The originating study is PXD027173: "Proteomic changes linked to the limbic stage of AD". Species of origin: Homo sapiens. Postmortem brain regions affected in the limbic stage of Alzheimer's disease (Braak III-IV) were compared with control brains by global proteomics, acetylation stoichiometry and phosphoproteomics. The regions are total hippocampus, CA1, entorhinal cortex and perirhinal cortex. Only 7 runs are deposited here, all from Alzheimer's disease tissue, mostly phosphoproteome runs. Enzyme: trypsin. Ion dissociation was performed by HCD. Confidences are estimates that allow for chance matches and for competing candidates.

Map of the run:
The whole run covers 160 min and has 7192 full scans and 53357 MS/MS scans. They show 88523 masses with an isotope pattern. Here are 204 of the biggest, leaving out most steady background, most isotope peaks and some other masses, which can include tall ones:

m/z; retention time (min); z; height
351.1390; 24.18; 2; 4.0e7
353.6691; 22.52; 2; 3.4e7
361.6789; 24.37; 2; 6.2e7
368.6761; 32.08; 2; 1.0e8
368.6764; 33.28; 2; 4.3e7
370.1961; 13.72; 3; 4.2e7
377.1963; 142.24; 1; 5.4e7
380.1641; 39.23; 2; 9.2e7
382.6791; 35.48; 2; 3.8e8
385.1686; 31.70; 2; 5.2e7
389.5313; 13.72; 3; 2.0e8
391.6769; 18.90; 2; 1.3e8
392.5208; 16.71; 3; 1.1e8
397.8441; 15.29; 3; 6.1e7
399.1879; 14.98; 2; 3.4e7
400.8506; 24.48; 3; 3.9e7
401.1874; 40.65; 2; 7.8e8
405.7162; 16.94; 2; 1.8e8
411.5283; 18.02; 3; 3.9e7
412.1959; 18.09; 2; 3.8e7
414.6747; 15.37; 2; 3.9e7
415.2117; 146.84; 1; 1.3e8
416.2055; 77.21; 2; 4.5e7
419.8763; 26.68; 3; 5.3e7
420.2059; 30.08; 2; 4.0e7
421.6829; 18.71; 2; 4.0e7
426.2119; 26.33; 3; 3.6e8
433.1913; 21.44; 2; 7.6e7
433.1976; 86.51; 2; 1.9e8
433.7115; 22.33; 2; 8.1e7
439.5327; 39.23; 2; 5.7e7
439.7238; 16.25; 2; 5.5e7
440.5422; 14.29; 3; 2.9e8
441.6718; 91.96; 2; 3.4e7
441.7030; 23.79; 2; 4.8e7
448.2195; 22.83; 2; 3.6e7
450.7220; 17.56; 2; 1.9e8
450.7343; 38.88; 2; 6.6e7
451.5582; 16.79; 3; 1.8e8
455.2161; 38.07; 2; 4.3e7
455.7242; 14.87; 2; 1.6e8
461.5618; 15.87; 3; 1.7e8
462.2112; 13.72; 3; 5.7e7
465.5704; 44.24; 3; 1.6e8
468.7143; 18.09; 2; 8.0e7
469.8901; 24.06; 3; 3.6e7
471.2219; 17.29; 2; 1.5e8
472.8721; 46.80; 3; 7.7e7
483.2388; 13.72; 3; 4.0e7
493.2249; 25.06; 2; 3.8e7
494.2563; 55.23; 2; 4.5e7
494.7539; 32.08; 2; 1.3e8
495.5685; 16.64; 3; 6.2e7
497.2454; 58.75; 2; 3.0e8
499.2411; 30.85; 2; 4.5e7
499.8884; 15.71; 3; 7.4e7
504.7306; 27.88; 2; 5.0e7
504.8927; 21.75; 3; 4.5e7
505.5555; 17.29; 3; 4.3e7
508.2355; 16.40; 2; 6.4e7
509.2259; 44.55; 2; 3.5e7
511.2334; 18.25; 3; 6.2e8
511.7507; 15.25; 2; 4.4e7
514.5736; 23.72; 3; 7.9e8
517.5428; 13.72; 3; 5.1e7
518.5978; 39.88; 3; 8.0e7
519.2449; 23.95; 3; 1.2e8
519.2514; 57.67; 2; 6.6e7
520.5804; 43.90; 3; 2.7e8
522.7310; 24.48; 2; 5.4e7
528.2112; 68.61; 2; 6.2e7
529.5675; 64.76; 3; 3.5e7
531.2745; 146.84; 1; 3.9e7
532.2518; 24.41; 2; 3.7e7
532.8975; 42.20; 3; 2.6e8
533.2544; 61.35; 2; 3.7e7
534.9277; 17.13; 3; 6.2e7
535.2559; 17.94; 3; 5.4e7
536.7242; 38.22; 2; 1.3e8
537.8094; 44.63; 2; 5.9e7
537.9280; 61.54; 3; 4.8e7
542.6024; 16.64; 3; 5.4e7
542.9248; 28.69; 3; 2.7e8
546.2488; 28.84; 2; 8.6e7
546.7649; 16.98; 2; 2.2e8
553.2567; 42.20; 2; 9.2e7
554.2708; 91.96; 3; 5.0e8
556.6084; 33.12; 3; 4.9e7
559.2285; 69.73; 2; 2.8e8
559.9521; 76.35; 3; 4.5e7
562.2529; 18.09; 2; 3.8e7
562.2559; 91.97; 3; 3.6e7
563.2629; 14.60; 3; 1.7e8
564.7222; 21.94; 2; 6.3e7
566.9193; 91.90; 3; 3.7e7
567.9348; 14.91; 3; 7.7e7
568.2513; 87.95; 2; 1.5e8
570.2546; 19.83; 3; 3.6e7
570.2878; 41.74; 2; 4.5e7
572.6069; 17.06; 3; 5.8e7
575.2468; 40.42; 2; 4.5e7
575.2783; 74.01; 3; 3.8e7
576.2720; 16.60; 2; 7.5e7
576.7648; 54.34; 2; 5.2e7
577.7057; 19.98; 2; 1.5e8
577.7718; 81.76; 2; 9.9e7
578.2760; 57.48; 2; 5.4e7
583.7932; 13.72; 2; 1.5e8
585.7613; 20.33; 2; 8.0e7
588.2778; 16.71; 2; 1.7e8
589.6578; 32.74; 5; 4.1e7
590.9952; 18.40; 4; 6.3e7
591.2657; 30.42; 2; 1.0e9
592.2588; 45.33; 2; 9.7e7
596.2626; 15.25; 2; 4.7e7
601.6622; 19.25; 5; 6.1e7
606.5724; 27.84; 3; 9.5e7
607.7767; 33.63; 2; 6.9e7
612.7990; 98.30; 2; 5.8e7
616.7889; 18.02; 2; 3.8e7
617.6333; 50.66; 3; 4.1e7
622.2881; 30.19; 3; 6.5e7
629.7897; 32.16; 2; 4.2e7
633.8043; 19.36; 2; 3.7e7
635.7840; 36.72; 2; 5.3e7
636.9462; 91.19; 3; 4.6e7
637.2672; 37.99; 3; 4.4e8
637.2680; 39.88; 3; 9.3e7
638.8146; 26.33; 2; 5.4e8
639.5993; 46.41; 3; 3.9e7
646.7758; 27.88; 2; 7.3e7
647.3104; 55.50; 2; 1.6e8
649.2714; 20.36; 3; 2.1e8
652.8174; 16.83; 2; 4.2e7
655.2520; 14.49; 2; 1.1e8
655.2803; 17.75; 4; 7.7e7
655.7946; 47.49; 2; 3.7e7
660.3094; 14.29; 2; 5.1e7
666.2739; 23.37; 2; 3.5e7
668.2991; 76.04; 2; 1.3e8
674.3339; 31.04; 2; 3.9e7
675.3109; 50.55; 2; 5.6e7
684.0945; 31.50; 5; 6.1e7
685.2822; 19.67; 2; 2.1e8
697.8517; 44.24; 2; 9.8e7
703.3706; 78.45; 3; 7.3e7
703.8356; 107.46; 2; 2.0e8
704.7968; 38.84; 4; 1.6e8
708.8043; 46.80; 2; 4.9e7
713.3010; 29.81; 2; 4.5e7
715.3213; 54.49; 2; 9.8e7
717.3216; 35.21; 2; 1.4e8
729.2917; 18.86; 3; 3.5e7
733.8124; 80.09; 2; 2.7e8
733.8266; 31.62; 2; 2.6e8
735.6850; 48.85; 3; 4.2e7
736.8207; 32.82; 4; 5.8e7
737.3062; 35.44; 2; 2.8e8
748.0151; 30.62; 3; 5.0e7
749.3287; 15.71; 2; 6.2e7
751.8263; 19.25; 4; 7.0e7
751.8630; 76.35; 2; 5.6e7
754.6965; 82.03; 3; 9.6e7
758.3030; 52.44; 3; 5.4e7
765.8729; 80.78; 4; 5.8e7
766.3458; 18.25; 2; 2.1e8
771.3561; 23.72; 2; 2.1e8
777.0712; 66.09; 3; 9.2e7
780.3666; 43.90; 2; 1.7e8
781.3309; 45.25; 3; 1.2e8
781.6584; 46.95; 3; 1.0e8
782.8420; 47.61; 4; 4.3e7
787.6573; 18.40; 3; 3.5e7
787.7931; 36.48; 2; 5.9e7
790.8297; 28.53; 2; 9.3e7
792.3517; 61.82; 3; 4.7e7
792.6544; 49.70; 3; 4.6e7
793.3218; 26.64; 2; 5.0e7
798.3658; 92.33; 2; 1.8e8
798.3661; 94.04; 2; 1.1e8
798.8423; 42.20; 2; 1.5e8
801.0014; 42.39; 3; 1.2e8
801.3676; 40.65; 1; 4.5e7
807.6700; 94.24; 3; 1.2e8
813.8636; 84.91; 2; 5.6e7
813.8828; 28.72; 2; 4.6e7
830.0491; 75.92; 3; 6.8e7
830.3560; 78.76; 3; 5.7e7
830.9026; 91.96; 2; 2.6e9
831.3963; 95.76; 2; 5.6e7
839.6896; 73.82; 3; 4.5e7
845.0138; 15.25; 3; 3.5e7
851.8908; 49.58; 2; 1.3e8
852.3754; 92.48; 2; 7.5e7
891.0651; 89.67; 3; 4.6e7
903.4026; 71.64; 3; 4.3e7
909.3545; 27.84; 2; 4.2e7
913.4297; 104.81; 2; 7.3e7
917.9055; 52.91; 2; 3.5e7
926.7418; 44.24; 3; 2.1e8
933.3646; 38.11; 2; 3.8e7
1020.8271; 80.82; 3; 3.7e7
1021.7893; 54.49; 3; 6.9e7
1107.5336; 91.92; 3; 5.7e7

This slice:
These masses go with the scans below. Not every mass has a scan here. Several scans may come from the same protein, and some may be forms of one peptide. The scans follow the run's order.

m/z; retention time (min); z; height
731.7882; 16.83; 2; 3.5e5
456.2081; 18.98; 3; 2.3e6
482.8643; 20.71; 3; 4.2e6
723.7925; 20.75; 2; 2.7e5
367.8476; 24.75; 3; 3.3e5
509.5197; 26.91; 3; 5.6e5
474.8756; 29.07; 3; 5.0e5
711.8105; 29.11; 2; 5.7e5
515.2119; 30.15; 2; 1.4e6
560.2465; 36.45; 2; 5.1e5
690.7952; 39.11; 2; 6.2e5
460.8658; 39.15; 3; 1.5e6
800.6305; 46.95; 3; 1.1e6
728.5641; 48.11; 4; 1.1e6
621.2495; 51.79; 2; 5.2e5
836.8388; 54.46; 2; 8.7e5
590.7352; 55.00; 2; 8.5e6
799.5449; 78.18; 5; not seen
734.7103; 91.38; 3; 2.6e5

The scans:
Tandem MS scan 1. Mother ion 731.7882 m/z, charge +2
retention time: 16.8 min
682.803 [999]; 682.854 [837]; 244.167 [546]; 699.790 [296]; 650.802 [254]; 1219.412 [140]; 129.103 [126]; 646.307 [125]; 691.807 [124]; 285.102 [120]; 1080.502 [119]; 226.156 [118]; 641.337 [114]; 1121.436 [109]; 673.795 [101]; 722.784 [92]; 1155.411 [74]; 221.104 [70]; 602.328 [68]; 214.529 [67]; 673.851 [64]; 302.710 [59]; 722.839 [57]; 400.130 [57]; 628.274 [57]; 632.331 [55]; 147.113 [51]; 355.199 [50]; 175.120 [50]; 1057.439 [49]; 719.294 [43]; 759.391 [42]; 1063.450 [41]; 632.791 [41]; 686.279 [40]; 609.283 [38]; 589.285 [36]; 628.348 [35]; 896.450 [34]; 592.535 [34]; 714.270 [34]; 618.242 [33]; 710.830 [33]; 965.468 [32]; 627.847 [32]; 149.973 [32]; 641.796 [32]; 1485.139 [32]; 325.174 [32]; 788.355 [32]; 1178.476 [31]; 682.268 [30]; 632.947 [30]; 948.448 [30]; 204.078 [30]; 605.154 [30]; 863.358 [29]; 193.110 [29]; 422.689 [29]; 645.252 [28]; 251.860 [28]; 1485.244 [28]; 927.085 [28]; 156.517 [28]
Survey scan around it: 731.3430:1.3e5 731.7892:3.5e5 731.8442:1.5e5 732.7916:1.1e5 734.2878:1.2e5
Call: M(+15.99)HDS(+79.97)HLGSEEPK
ID confidence: confident
Other contenders: none in contention
Protein: Excitatory amino acid transporter 2 (SLC1A2, P43004)
Peaks accounted for:
ion	m/z
y1-H2O	129.10
y1	147.11
b2-CH4SO	221.10
y2-H2O	226.16
y2	244.17
b2	285.10
y3-H2O	355.20
b3	400.13
y5	589.29
y11-H3PO4++	609.28
y6	646.31
precursor-H3PO4++	682.80
precursor-CH4SO++	699.79
b6-H3PO4	719.29
precursor-H2O++	722.78
y7	759.39
b8-H3PO4	863.36
y8	896.45
y9-H3PO4	965.47
y9	1063.45
y10-H3PO4	1080.50
b10-H3PO4	1121.44
b10-CH4SO	1155.41
y10	1178.48
b10	1219.41

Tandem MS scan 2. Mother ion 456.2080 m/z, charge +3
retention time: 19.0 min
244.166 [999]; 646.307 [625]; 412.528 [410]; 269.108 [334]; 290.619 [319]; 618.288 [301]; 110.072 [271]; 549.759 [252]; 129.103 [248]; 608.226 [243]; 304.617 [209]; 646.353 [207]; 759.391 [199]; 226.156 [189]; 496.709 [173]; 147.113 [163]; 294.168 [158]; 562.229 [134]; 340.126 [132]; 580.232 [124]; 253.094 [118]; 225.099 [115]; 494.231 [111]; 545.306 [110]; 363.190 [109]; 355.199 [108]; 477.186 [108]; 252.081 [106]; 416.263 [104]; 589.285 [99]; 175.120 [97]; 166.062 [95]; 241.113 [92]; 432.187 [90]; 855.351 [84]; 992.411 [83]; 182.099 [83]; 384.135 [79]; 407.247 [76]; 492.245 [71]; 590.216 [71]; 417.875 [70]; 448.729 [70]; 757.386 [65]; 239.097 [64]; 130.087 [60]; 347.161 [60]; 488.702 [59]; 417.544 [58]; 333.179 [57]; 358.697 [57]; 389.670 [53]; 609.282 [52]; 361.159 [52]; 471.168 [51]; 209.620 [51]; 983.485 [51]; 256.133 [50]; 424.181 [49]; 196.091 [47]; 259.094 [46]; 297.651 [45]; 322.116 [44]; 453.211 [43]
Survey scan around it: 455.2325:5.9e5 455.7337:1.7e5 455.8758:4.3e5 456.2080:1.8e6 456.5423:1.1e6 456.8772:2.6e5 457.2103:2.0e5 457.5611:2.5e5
Relative to scan 1, the neutral mass is about 95.96 Da lighter. Shared peaks include that scan's y1, y2, y5, y6 and y7.
Call: MHDSHLGSEEPK
ID confidence: confident
Other contenders: none in contention
Protein: Excitatory amino acid transporter 2 (SLC1A2, P43004)
Peaks accounted for:
ion	m/z
imm(H)	110.07
y1-H2O	129.10
y1-NH3	130.09
y1	147.11
int SH	225.10
y2-H2O	226.16
a2	241.11
y2	244.17
int HD	253.09
int EE	259.09
b2	269.11
b5++	304.62
int HDS-H2O	322.12
int HDS	340.13
y3-H2O	355.20
b6++	361.16
b3	384.14
b7++	389.67
y11+++	412.53
b8-H2O++	424.18
y8++	448.73
int DSHL	453.21
b4	471.17
int HDSH	477.19
b9-H2O++	488.70
y9++	492.25
y10++	549.76
b10++	562.23
a5	580.23
y5	589.29
b5-H2O	590.22
b5	608.23
y11-H2O++	609.28
y11++	618.29
y6	646.31
y7	759.39
y9	983.49

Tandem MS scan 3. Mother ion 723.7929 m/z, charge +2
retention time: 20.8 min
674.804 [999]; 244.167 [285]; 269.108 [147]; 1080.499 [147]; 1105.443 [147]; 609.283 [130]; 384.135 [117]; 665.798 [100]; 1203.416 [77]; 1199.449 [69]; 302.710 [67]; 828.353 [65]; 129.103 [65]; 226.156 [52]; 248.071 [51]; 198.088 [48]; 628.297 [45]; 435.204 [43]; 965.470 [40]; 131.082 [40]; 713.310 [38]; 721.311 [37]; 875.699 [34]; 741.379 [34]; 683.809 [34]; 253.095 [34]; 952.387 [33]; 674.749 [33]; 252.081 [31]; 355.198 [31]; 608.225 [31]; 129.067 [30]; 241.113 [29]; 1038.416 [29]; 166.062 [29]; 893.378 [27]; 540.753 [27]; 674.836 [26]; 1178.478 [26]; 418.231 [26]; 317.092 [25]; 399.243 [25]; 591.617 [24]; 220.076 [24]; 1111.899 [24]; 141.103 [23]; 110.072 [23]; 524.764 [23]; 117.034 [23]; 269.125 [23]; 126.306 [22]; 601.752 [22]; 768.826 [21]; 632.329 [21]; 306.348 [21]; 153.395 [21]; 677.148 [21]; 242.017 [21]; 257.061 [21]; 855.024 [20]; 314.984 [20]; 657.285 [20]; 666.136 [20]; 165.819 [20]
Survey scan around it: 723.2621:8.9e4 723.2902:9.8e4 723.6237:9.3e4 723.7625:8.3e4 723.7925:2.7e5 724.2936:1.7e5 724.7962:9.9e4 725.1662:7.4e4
Against scan 1, the neutral mass is about 15.99 Da lighter. The peaks in common include that scan's y2 and y10. Moved by the same mass: that scan's b2 to 269.11, b3 to 384.14, b10 to 1203.42.
Call: MHDSHLGS(+79.97)EEPK
ID confidence: confident
Other contenders: none in contention
Protein: Excitatory amino acid transporter 2 (SLC1A2, P43004)
Peaks accounted for:
ion	m/z
imm(H)	110.07
y1-H2O	129.10
y2-H2O	226.16
a2	241.11
y2	244.17
int HD	253.10
b2	269.11
y3-H2O	355.20
b3	384.14
y10-H3PO4++	540.75
b11-H3PO4++	601.75
b5	608.23
y11-H3PO4++	609.28
y6-H3PO4	628.30
precursor-H3PO4++	674.80
b6	721.31
y7-H3PO4	741.38
y9-H3PO4	965.47
y10-H3PO4	1080.50
b10-H3PO4	1105.44
y10	1178.48
b10	1203.42

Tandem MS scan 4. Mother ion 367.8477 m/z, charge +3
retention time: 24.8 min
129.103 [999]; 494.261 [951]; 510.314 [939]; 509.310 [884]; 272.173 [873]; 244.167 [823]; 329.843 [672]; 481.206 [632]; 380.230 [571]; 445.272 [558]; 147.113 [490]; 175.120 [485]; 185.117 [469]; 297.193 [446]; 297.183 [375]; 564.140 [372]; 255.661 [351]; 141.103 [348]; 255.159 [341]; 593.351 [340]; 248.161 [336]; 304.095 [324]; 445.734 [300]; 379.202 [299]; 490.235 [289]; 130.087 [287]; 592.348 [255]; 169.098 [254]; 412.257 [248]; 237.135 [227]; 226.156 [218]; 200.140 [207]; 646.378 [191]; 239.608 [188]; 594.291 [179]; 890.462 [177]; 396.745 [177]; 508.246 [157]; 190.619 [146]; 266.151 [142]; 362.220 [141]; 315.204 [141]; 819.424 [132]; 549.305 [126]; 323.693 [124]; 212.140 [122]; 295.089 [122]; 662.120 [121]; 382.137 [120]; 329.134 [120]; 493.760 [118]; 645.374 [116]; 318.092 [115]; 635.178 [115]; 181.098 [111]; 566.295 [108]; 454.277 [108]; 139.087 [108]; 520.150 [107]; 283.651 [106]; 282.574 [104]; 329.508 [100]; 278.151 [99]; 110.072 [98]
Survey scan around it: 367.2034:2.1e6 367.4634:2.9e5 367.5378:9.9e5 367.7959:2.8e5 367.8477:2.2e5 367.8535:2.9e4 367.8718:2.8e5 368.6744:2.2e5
Call: VHEDIEMTK
ID confidence: confident
Other contenders: none in contention
Protein: Excitatory amino acid transporter 2 (SLC1A2, P43004)
Peaks accounted for:
ion	m/z
imm(H)	110.07
y1-H2O	129.10
y1-NH3	130.09
y1	147.11
y3-H2O++	181.10
b2	237.14
y2	248.16
y3	379.20
b4	481.21
y4-H2O	490.24
y4	508.25
a5	566.30
b5	594.29

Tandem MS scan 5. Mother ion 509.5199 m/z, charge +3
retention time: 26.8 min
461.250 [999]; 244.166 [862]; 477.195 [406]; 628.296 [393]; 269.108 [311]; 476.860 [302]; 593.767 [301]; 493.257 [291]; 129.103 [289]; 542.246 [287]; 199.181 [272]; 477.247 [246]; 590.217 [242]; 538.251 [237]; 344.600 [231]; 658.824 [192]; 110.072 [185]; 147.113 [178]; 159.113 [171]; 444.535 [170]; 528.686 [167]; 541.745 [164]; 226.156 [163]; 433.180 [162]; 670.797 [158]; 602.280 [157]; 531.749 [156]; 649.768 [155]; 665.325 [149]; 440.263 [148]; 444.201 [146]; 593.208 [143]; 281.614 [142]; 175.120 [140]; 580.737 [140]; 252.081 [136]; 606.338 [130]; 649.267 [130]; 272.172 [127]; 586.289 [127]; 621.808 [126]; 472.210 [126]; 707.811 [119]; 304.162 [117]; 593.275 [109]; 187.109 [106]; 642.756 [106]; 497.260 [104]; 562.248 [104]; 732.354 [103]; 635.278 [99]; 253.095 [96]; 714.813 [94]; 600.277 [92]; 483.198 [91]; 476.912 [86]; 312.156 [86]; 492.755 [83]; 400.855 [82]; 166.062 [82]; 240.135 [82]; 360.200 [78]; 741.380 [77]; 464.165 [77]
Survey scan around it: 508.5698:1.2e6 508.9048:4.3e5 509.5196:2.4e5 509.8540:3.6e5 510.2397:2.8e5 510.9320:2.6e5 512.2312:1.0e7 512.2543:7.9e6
Compared with scan 2, the neutral mass is about 159.94 Da heavier. Shared peaks include scan 2's b2, y1 and y2.
Call: MHDS(+79.97)HLGS(+79.97)EEPK
ID confidence: confident
Other contenders: none in contention
Protein: Excitatory amino acid transporter 2 (SLC1A2, P43004)
Peaks accounted for:
ion	m/z
imm(H)	110.07
y1-H2O	129.10
y1	147.11
y3++	187.11
y2-H2O	226.16
y2	244.17
b2	269.11
b5++	344.60
b8-H3PO4++	464.17
precursor-H3PO4+++	476.86
precursor-H3PO4+++ 13C	477.20
b9-H3PO4++	528.69
y10-H3PO4++	580.74
b5-H3PO4	590.22
b10-H3PO4++	593.21
y6-H3PO4	628.30
y11-H3PO4++	649.27
y11-H3PO4++ 13C	649.77
y7-H3PO4	741.38

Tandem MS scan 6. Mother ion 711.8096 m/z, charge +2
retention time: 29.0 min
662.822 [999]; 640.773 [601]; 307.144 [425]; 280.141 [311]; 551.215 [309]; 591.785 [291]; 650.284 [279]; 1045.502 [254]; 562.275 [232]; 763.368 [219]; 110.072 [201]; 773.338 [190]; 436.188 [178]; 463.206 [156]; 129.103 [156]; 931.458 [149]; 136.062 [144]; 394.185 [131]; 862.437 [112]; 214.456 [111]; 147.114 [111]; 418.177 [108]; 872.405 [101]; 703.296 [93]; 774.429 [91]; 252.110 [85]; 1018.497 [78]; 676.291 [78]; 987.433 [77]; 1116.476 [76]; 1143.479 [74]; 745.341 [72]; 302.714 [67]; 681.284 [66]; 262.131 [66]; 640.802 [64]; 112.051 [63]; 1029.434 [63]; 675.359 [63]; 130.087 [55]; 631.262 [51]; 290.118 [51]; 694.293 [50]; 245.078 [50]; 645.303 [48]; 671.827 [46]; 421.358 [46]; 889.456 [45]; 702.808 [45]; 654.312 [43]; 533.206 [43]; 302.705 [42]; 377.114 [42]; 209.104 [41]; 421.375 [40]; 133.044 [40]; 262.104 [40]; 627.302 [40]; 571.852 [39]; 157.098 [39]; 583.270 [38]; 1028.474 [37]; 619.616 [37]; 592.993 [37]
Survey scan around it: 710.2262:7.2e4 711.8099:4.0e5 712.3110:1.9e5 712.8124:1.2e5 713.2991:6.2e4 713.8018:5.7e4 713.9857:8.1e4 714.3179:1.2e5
Call: AAHNS(+79.97)VIVDEC(+57.02)K
ID confidence: confident
Other contenders: none in contention
Protein: Excitatory amino acid transporter 2 (SLC1A2, P43004)
Peaks accounted for:
ion	m/z
imm(H)	110.07
y1-H2O	129.10
y1-NH3	130.09
imm(C(cam))	133.04
y1	147.11
int AH	209.10
int DE	245.08
int HN	252.11
b3-H2O	262.13
b3	280.14
y2-NH3	290.12
y2	307.14
b4	394.19
y3-H2O	418.18
y3	436.19
b5-H3PO4	463.21
y4-H2O	533.21
y4	551.22
b6-H3PO4	562.28
y10-H3PO4++	591.79
y11-H3PO4++	627.30
y10++	640.77
y5	650.28
precursor-H3PO4++	662.82
b7-H3PO4	675.36
y11++	676.29
precursor-H2O++	702.81
precursor-NH3++	703.30
a7	745.34
y6	763.37
b7	773.34
b8-H3PO4	774.43
y7	862.44
b8	872.41
b9-H3PO4	889.46
y8-H3PO4	931.46
b9	987.43
b10-H3PO4	1018.50
y8	1029.43
y9-H3PO4	1045.50
b10	1116.48
y9	1143.48

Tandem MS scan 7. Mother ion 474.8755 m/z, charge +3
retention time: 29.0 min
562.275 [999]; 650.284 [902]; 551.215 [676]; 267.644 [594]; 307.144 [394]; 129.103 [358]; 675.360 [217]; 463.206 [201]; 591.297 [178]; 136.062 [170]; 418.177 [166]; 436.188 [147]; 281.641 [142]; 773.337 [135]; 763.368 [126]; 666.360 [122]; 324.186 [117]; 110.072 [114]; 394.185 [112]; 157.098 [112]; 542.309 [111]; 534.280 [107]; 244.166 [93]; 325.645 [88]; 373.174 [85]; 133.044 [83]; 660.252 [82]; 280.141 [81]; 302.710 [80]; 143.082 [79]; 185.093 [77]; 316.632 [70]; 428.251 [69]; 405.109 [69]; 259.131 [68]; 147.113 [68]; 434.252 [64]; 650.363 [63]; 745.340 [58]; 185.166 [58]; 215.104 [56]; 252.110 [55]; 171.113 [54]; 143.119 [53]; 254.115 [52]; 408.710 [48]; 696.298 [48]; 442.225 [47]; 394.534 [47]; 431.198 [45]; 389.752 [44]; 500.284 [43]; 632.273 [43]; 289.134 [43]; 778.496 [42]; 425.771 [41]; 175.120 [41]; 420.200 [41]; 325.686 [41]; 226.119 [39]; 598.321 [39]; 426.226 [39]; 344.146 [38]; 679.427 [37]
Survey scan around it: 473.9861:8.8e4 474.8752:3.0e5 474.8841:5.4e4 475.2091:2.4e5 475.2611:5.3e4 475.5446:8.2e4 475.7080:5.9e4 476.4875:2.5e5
Same neutral mass as scan 6, at another charge and at about the same time. Shared peaks include scan 6's b4, b7, y1, y2, y3, y4, y5 and y6.
Call: AAHNS(+79.97)VIVDEC(+57.02)K
ID confidence: confident
Other contenders: none in contention
Protein: Excitatory amino acid transporter 2 (SLC1A2, P43004)
Peaks accounted for:
ion	m/z
imm(H)	110.07
y1-H2O	129.10
imm(C(cam))	133.04
b2	143.08
y1	147.11
int VD	215.10
int HN	252.11
b3	280.14
b6-H3PO4++	281.64
y2-H2O	289.13
y2	307.14
y5++	325.65
int VDE	344.15
b4	394.19
int DEC(+57.02)	405.11
y3-H2O	418.18
y3	436.19
b5-H3PO4	463.21
y4	551.22
b6-H3PO4	562.28
y5-H2O	632.27
y5	650.28
b6	660.25
b7-H3PO4	675.36
a7	745.34
y6	763.37
b7	773.34

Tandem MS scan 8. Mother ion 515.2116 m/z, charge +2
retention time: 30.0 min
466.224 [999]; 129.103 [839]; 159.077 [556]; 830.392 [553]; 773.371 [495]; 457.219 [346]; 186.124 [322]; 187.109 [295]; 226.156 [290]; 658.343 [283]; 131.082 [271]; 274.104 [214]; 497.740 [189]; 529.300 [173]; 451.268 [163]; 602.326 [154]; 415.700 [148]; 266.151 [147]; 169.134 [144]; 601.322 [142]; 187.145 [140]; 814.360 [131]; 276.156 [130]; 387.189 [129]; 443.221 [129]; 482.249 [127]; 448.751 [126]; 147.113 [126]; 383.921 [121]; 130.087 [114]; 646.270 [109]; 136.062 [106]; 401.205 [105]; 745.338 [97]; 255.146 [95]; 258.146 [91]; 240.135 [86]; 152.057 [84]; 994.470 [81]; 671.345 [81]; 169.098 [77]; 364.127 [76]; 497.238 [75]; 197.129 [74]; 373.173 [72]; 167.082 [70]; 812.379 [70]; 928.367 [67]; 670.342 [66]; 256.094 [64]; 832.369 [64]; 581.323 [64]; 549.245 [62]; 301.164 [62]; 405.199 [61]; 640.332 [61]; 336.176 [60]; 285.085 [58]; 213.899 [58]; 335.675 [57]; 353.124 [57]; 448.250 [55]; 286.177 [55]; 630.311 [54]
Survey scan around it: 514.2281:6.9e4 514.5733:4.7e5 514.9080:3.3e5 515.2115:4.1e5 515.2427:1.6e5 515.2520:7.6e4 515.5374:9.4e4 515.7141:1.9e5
Call: TGDEKDVS(+79.97)V
ID confidence: confident
Other contenders: none in contention
Protein: Hsp90 co-chaperone Cdc37 (CDC37, Q16543)
Peaks accounted for:
ion	m/z
a2	131.08
b2	159.08
y2-H3PO4	187.11
int EK-H2O	240.14
b3-H2O	256.09
int EK	258.15
b3	274.10
y2	285.09
y3-H3PO4	286.18
b7++	373.17
y7-H3PO4++	387.19
y4-H3PO4	401.21
y8-H3PO4++	415.70
precursor-H3PO4++	466.22
y5-H3PO4	529.30
b6	646.27
y6-H3PO4	658.34
b7	745.34
y7-H3PO4	773.37
b8-H3PO4	814.36
y8-H3PO4	830.39
y8	928.37

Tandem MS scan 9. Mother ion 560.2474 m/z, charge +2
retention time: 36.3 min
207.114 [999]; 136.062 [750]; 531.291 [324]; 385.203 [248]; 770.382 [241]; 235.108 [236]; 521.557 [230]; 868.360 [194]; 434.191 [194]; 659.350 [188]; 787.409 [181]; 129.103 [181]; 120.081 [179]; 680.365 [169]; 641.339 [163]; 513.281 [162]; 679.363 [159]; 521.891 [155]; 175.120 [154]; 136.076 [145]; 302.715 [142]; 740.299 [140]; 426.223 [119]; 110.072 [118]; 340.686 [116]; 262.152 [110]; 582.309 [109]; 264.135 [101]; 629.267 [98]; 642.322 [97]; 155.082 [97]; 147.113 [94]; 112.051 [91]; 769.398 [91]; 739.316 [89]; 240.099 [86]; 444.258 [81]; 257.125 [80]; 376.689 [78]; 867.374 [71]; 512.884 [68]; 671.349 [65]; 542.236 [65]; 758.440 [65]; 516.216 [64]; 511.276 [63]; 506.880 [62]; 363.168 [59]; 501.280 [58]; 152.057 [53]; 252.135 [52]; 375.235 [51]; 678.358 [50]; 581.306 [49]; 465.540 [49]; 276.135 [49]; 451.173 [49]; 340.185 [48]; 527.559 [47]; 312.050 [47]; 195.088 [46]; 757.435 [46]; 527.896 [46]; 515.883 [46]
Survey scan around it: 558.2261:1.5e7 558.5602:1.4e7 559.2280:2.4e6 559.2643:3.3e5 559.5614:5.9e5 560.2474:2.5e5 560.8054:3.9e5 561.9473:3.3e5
Call: SFQQSS(+79.97)LSR
ID confidence: confident
Other contenders: none in contention
Protein: Matrin-3 (MATR3, P43243)
Peaks accounted for:
ion	m/z
imm(F)	120.08
y1	175.12
a2	207.11
b2	235.11
y2	262.15
b3	363.17
y3	375.24
y7-H2O++	434.19
y4-H3PO4	444.26
y5-H3PO4	531.29
y4	542.24
y5	629.27
y6-H3PO4	659.35
y6-H2O	739.32
y6-NH3	740.30
y7-H3PO4	787.41
y7-H2O	867.37
y7-NH3	868.36

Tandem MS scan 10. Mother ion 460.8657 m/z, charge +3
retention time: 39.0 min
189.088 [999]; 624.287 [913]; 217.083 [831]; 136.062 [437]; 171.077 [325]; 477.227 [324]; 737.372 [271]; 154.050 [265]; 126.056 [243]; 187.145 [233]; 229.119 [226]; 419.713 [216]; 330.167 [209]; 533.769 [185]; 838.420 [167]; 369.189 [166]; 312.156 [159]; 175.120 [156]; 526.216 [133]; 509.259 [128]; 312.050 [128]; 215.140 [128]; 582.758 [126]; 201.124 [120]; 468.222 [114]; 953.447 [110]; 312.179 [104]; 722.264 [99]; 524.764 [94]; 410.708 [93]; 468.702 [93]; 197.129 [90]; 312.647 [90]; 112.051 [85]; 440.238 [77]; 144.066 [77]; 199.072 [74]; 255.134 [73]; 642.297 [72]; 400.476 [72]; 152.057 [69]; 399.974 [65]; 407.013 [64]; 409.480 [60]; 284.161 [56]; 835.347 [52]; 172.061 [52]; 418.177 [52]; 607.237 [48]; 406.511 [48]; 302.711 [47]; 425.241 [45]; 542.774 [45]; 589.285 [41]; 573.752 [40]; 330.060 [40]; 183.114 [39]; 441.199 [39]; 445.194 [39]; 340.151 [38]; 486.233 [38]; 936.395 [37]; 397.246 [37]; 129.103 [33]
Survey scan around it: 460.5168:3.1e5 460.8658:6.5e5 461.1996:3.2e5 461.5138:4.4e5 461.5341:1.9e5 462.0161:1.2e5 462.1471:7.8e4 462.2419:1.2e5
Call: SELDTIDS(+79.97)QHR
ID confidence: confident
Other contenders: none in contention
Protein: Excitatory amino acid transporter 2 (SLC1A2, P43004)
Peaks accounted for:
ion	m/z
y1	175.12
int TI-CO	187.15
a2	189.09
int TI-H2O	197.13
b2-H2O	199.07
int LD-CO	201.12
int TI	215.14
b2	217.08
int LD	229.12
y4-H3PO4++	255.13
b3-H2O	312.16
y2	312.18
y5-H3PO4++	312.65
b3	330.17
y6-H3PO4++	369.19
y6++	418.18
y7-H3PO4++	419.71
y3	440.24
b4	445.19
y7++	468.70
y8-H3PO4++	477.23
y4-H3PO4	509.26
y8++	526.22
y9-H3PO4++	533.77
y9-H2O++	573.75
y9++	582.76
y4	607.24
y5-H3PO4	624.29
y5	722.26
y6-H3PO4	737.37
y6	835.35
y7-H3PO4	838.42
y7	936.40
y8-H3PO4	953.45

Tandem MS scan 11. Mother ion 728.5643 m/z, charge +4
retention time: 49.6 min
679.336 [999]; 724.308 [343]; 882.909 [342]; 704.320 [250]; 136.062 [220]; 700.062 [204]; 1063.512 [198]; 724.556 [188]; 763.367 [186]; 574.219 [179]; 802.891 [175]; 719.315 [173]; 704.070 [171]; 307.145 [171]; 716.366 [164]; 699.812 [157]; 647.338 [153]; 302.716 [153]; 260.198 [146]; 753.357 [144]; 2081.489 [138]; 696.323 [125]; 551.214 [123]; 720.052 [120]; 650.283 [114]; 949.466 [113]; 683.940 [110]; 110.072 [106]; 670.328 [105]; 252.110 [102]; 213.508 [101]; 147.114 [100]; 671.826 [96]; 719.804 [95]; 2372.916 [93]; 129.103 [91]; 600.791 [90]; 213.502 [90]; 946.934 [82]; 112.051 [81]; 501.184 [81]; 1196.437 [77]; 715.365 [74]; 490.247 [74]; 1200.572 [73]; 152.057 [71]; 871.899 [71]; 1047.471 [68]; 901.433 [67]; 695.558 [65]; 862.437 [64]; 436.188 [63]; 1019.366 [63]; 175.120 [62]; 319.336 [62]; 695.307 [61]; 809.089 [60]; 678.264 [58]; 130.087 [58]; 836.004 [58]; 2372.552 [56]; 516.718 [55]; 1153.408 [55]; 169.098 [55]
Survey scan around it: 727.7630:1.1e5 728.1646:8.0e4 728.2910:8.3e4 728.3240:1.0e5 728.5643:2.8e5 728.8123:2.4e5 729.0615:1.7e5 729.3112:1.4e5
Relative to scan 7, the neutral mass is about 1488.62 Da heavier. Shared peaks include that scan's y1, y2, y3, y4, y5 and y6.
Call: NHRES(+79.97)NSNQC(+57.02)VYAAHNSVIVDEC(+57.02)K
ID confidence: probable
Other contenders: NHRESNS(+79.97)NQC(+57.02)VYAAHNSVIVDEC(+57.02)K (unlikely)
Same sequence; the site is what is uncertain.
Protein: Excitatory amino acid transporter 2 (SLC1A2, P43004)
Peaks accounted for, taking the likeliest candidate:
ion	m/z
imm(H)	110.07
y1-H2O	129.10
y1-NH3	130.09
y1	147.11
b2	252.11
y2	307.15
y3	436.19
b8-H2O++	501.18
y4	551.21
b9++	574.22
y10++	600.79
y5	650.28
y12++	671.83
b17+++	683.94
precursor-H3PO4++++	704.07
precursor-H3PO4++++ 13C	704.32
precursor-NH3++++	724.31
precursor-NH3++++ 13C	724.56
y13++	753.36
y6	763.37
y14++	802.89
y7	862.44
y15++	882.91
y16++	946.93
y8	949.47
b8	1019.37
y18++	1047.47
y9	1063.51
y10	1200.57

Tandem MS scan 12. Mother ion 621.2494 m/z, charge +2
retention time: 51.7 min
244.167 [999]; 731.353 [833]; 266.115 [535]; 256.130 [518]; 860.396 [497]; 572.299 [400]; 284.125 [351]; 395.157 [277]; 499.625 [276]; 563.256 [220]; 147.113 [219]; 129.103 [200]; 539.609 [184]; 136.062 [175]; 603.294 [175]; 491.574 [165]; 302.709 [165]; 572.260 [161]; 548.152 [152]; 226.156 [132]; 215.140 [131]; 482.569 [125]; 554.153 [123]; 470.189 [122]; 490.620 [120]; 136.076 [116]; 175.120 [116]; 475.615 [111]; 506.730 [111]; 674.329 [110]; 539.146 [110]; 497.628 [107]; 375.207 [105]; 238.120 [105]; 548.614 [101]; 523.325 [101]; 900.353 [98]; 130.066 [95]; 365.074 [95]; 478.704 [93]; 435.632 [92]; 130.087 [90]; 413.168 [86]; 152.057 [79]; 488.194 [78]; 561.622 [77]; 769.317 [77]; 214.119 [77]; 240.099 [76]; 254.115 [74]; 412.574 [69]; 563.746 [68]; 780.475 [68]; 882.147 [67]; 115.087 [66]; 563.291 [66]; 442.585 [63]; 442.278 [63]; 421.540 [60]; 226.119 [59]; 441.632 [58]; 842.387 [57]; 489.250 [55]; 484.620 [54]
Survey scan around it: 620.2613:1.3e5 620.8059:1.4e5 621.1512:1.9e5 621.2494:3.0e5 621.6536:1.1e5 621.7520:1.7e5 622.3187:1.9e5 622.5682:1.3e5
Call: (+42.01)-AS(+79.97)TEGANNMPK
ID confidence: probable
Other contenders: (+42.01)-AST(+79.97)EGANNMPK (unlikely)
Same sequence; the site is what is uncertain.
Protein: Excitatory amino acid transporter 2 (SLC1A2, P43004)
Peaks accounted for, taking the likeliest candidate:
ion	m/z
y1-H2O	129.10
y1-NH3	130.09
y1	147.11
y2-H2O	226.16
y2	244.17
b3-H3PO4	284.13
y3	375.21
b4-H3PO4	413.17
b5-H3PO4	470.19
y4	489.25
precursor-H3PO4++	572.26
y5	603.29
y6	674.33
y7	731.35
b8-H3PO4	769.32
y8-H2O	842.39
y8	860.40
b9-H3PO4	900.35

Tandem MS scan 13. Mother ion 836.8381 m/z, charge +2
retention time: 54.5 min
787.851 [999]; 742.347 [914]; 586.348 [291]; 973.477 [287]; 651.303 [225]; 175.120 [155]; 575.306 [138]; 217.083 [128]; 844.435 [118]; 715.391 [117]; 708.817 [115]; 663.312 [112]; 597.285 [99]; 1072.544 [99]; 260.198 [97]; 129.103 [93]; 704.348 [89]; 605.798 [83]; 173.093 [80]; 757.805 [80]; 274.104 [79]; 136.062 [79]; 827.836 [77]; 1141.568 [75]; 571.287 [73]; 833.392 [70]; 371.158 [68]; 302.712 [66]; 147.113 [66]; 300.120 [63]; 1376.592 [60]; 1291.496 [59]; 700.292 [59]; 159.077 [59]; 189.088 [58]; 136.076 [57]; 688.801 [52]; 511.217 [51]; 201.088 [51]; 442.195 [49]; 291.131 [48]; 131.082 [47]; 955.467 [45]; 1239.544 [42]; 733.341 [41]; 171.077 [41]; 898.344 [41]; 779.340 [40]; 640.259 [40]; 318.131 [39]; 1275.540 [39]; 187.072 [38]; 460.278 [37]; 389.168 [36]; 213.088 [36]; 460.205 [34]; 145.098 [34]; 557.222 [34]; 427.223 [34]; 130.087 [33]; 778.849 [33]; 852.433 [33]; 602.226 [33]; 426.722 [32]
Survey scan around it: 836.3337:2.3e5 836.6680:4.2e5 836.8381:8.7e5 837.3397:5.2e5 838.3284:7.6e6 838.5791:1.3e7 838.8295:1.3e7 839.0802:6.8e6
Call: SADC(+57.02)S(+79.97)VEEEPWKR
ID confidence: confident
Other contenders: none in contention
Protein: Excitatory amino acid transporter 2 (SLC1A2, P43004)
Peaks accounted for:
ion	m/z
a2	131.08
b2	159.08
y1	175.12
int AD	187.07
b3	274.10
y9-H3PO4++	571.29
y4	586.35
b6-H3PO4	602.23
y10-H3PO4++	651.30
y10++	700.29
y11-H3PO4++	708.82
y5	715.39
y11++	757.81
precursor-H3PO4++	787.85
precursor-H2O++	827.84
y6	844.44
y7-H2O	955.47
y7	973.48
y8	1072.54
y9-H3PO4	1141.57
y9	1239.54

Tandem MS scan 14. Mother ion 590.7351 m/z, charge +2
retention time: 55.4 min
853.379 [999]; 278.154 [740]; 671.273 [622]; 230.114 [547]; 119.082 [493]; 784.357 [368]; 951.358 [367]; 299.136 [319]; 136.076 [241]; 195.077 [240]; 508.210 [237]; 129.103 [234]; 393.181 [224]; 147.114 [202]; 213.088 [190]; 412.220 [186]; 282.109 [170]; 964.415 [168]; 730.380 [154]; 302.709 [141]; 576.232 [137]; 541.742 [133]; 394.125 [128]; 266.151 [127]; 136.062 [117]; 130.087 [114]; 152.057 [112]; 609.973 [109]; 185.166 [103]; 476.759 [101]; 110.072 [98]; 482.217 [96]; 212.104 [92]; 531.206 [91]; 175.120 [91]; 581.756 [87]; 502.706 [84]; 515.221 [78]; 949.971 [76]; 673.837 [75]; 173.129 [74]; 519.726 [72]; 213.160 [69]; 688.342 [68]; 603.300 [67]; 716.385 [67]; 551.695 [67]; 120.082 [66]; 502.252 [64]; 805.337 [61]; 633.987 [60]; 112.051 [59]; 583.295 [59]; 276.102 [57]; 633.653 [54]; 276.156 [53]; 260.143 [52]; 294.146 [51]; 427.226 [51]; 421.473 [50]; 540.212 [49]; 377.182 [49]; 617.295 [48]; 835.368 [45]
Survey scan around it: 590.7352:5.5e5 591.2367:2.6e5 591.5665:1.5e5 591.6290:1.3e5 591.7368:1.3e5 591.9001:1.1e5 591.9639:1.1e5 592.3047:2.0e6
Call: TQS(+79.97)IYDDMK
ID confidence: confident
Other contenders: none in contention
Protein: Excitatory amino acid transporter 2 (SLC1A2, P43004)
Peaks accounted for:
ion	m/z
y1-H2O	129.10
y1-NH3	130.09
imm(Y)	136.08
y1	147.11
b2-H2O	212.10
b2-NH3	213.09
b2	230.11
y2-H2O	260.14
y2	278.15
b3-H3PO4	299.14
y3	393.18
int YDD	394.13
b4-H3PO4	412.22
y4	508.21
y8-H2O++	531.21
y8++	540.21
precursor-H3PO4++	541.74
y5	671.27
y6	784.36
b7-H3PO4	805.34
y7-H3PO4	853.38
y7	951.36

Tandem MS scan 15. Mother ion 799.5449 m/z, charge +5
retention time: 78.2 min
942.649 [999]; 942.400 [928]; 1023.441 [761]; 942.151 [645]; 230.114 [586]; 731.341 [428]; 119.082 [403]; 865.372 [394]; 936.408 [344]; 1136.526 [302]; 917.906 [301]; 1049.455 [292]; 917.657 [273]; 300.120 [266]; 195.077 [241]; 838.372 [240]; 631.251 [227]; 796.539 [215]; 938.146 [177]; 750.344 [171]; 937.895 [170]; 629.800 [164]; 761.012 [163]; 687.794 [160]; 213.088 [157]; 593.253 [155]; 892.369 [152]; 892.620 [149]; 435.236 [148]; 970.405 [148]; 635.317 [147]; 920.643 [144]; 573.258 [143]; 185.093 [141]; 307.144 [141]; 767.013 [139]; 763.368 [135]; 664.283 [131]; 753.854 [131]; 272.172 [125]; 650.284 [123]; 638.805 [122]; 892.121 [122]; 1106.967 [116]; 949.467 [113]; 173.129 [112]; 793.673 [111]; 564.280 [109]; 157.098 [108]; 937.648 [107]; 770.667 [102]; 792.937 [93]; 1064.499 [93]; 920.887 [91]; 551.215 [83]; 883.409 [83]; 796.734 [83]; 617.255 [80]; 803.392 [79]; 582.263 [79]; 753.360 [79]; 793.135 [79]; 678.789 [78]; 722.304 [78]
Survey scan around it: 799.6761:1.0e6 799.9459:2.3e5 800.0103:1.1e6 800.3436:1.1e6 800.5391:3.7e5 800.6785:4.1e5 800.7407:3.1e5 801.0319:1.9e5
Compared with scan 11, the neutral mass is about 1082.46 Da heavier. The peaks in common include scan 11's y2, y4, y5, y6 and y8.
Call: TQSIY(+79.97)DDMKNHRESNSNQC(+57.02)VYAAHN(+0.98)SVIVDEC(+57.02)K
ID confidence: probable
Other contenders: none in contention
Protein: Excitatory amino acid transporter 2 (SLC1A2, P43004)
Peaks accounted for:
ion	m/z
b2-NH3	213.09
b2	230.11
b3-NH3	300.12
y2	307.14
y4	551.22
y5	650.28
y13++	753.85
y6	763.37
y14++	803.39
y15++	883.41
y8	949.47
y9	1064.50

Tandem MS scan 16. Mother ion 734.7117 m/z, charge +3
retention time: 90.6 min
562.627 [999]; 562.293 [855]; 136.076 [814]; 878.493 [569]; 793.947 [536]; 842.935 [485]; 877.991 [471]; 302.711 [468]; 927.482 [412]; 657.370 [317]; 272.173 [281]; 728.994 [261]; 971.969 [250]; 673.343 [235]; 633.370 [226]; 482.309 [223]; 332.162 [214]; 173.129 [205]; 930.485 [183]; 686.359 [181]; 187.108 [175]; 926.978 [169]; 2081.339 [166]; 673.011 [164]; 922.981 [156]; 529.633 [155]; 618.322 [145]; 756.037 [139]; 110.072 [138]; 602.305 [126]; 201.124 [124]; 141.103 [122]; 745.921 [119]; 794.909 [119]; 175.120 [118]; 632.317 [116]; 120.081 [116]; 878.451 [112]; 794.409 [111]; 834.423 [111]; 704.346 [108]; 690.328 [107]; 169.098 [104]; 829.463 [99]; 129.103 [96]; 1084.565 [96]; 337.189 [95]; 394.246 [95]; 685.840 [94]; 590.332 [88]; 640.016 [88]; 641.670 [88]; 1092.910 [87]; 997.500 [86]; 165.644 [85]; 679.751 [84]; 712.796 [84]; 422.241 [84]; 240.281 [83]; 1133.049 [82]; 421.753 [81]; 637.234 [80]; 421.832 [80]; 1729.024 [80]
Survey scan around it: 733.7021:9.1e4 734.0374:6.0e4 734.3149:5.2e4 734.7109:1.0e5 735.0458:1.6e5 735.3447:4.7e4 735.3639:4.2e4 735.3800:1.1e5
Call: VSYPAPPQVPPTRYS(+79.97)PIPR
ID confidence: probable
Other contenders: VSYPAPPQVPPT(+79.97)RYSPIPR (unlikely)
Same sequence; the site is what is uncertain.
Protein: Disks large homolog 3 (DLG3, Q92796)
Peaks accounted for, taking the likeliest candidate:
ion	m/z
imm(Y)	136.08
b2-H2O	169.10
y1	175.12
b2	187.11
y2	272.17
b3-H2O	332.16
int PPQV	422.24
y4	482.31
int PAPPQV	590.33
y16+++	618.32
y10++	632.32
y11-NH3++	673.34
y14-H3PO4++	793.95
y13++	794.41
y13++ 13C	794.91
y15-H3PO4++	829.46
y14-NH3++	834.42
y14++	842.94
y16-H3PO4++	877.99
y15++	878.45
y16-H3PO4++ 13C	878.49
y16++	926.98

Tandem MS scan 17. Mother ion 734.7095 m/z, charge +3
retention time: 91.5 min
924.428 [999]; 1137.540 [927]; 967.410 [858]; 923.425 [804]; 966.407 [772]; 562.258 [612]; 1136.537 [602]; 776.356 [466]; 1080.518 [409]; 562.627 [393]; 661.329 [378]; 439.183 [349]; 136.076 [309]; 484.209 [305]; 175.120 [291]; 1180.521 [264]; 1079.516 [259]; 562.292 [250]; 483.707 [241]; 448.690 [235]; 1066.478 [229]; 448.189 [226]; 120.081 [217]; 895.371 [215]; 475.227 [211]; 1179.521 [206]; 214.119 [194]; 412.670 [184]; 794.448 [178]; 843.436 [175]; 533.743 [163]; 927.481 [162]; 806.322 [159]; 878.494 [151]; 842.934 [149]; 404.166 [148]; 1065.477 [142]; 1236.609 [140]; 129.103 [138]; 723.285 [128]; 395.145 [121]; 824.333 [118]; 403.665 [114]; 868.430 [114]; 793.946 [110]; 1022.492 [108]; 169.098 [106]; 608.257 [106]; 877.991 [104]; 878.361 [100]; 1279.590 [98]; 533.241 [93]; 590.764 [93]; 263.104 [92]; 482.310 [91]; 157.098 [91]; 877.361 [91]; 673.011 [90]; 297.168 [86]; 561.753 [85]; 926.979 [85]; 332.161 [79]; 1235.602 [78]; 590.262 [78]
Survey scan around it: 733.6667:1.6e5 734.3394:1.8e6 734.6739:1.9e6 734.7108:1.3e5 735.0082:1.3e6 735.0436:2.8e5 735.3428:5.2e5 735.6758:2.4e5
The same precursor as scan 16. The peaks in common include scan 16's y1, y4, y14++ and y16++.
Call: VSYPAPPQVPPTRYS(+79.97)PIPR
ID confidence: possible
Other contenders: none in contention
Protein: Disks large homolog 3 (DLG3, Q92796), if the peptide is right
Peaks accounted for:
ion	m/z
imm(Y)	136.08
b2-H2O	169.10
y1	175.12
b3-H2O	332.16
y4	482.31
y14-H3PO4++	793.95
y14-H3PO4++ 13C	794.45
y14++	842.93
y14++ 13C	843.44
y16-H3PO4++	877.99
y16-H3PO4++ 13C	878.49
y16++	926.98
y16++ 13C	927.48

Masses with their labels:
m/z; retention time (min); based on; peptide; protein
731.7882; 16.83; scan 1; M(+15.99)HDS(+79.97)HLGSEEPK; SLC1A2
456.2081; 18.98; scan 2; MHDSHLGSEEPK; SLC1A2
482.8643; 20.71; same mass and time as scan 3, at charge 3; MHDSHLGS(+79.97)EEPK; SLC1A2
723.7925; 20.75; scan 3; MHDSHLGS(+79.97)EEPK; SLC1A2
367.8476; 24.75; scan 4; VHEDIEMTK; SLC1A2
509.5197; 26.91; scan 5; MHDS(+79.97)HLGS(+79.97)EEPK; SLC1A2
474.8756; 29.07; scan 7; AAHNS(+79.97)VIVDEC(+57.02)K; SLC1A2
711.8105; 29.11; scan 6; AAHNS(+79.97)VIVDEC(+57.02)K; SLC1A2
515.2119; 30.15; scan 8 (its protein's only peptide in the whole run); TGDEKDVS(+79.97)V; CDC37 (rests on one peptide)
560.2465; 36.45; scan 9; SFQQSS(+79.97)LSR; MATR3
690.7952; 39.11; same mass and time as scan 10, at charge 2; SELDTIDS(+79.97)QHR; SLC1A2
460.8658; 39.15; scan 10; SELDTIDS(+79.97)QHR; SLC1A2
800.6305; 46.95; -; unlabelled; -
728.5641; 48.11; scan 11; NHRES(+79.97)NSNQC(+57.02)VYAAHNSVIVDEC(+57.02)K (site uncertain); SLC1A2
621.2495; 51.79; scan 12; (+42.01)-AS(+79.97)TEGANNMPK (site uncertain); SLC1A2
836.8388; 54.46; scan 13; SADC(+57.02)S(+79.97)VEEEPWKR; SLC1A2
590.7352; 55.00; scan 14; TQS(+79.97)IYDDMK; SLC1A2
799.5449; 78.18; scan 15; TQSIY(+79.97)DDMKNHRESNSNQC(+57.02)VYAAHN(+0.98)SVIVDEC(+57.02)K; SLC1A2
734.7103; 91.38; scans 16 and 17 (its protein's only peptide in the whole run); VSYPAPPQVPPTRYS(+79.97)PIPR (site uncertain); DLG3 (rests on one peptide)

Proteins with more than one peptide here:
- Scans 1, 2, 3, 4, 5, 6, 7, 10, 11, 12, 13, 14 and 15: 9 peptides of Excitatory amino acid transporter 2 (SLC1A2, P43004). These scans cover residues 2-12, 18-29, 499-551 and 560-572 of its 574 residues.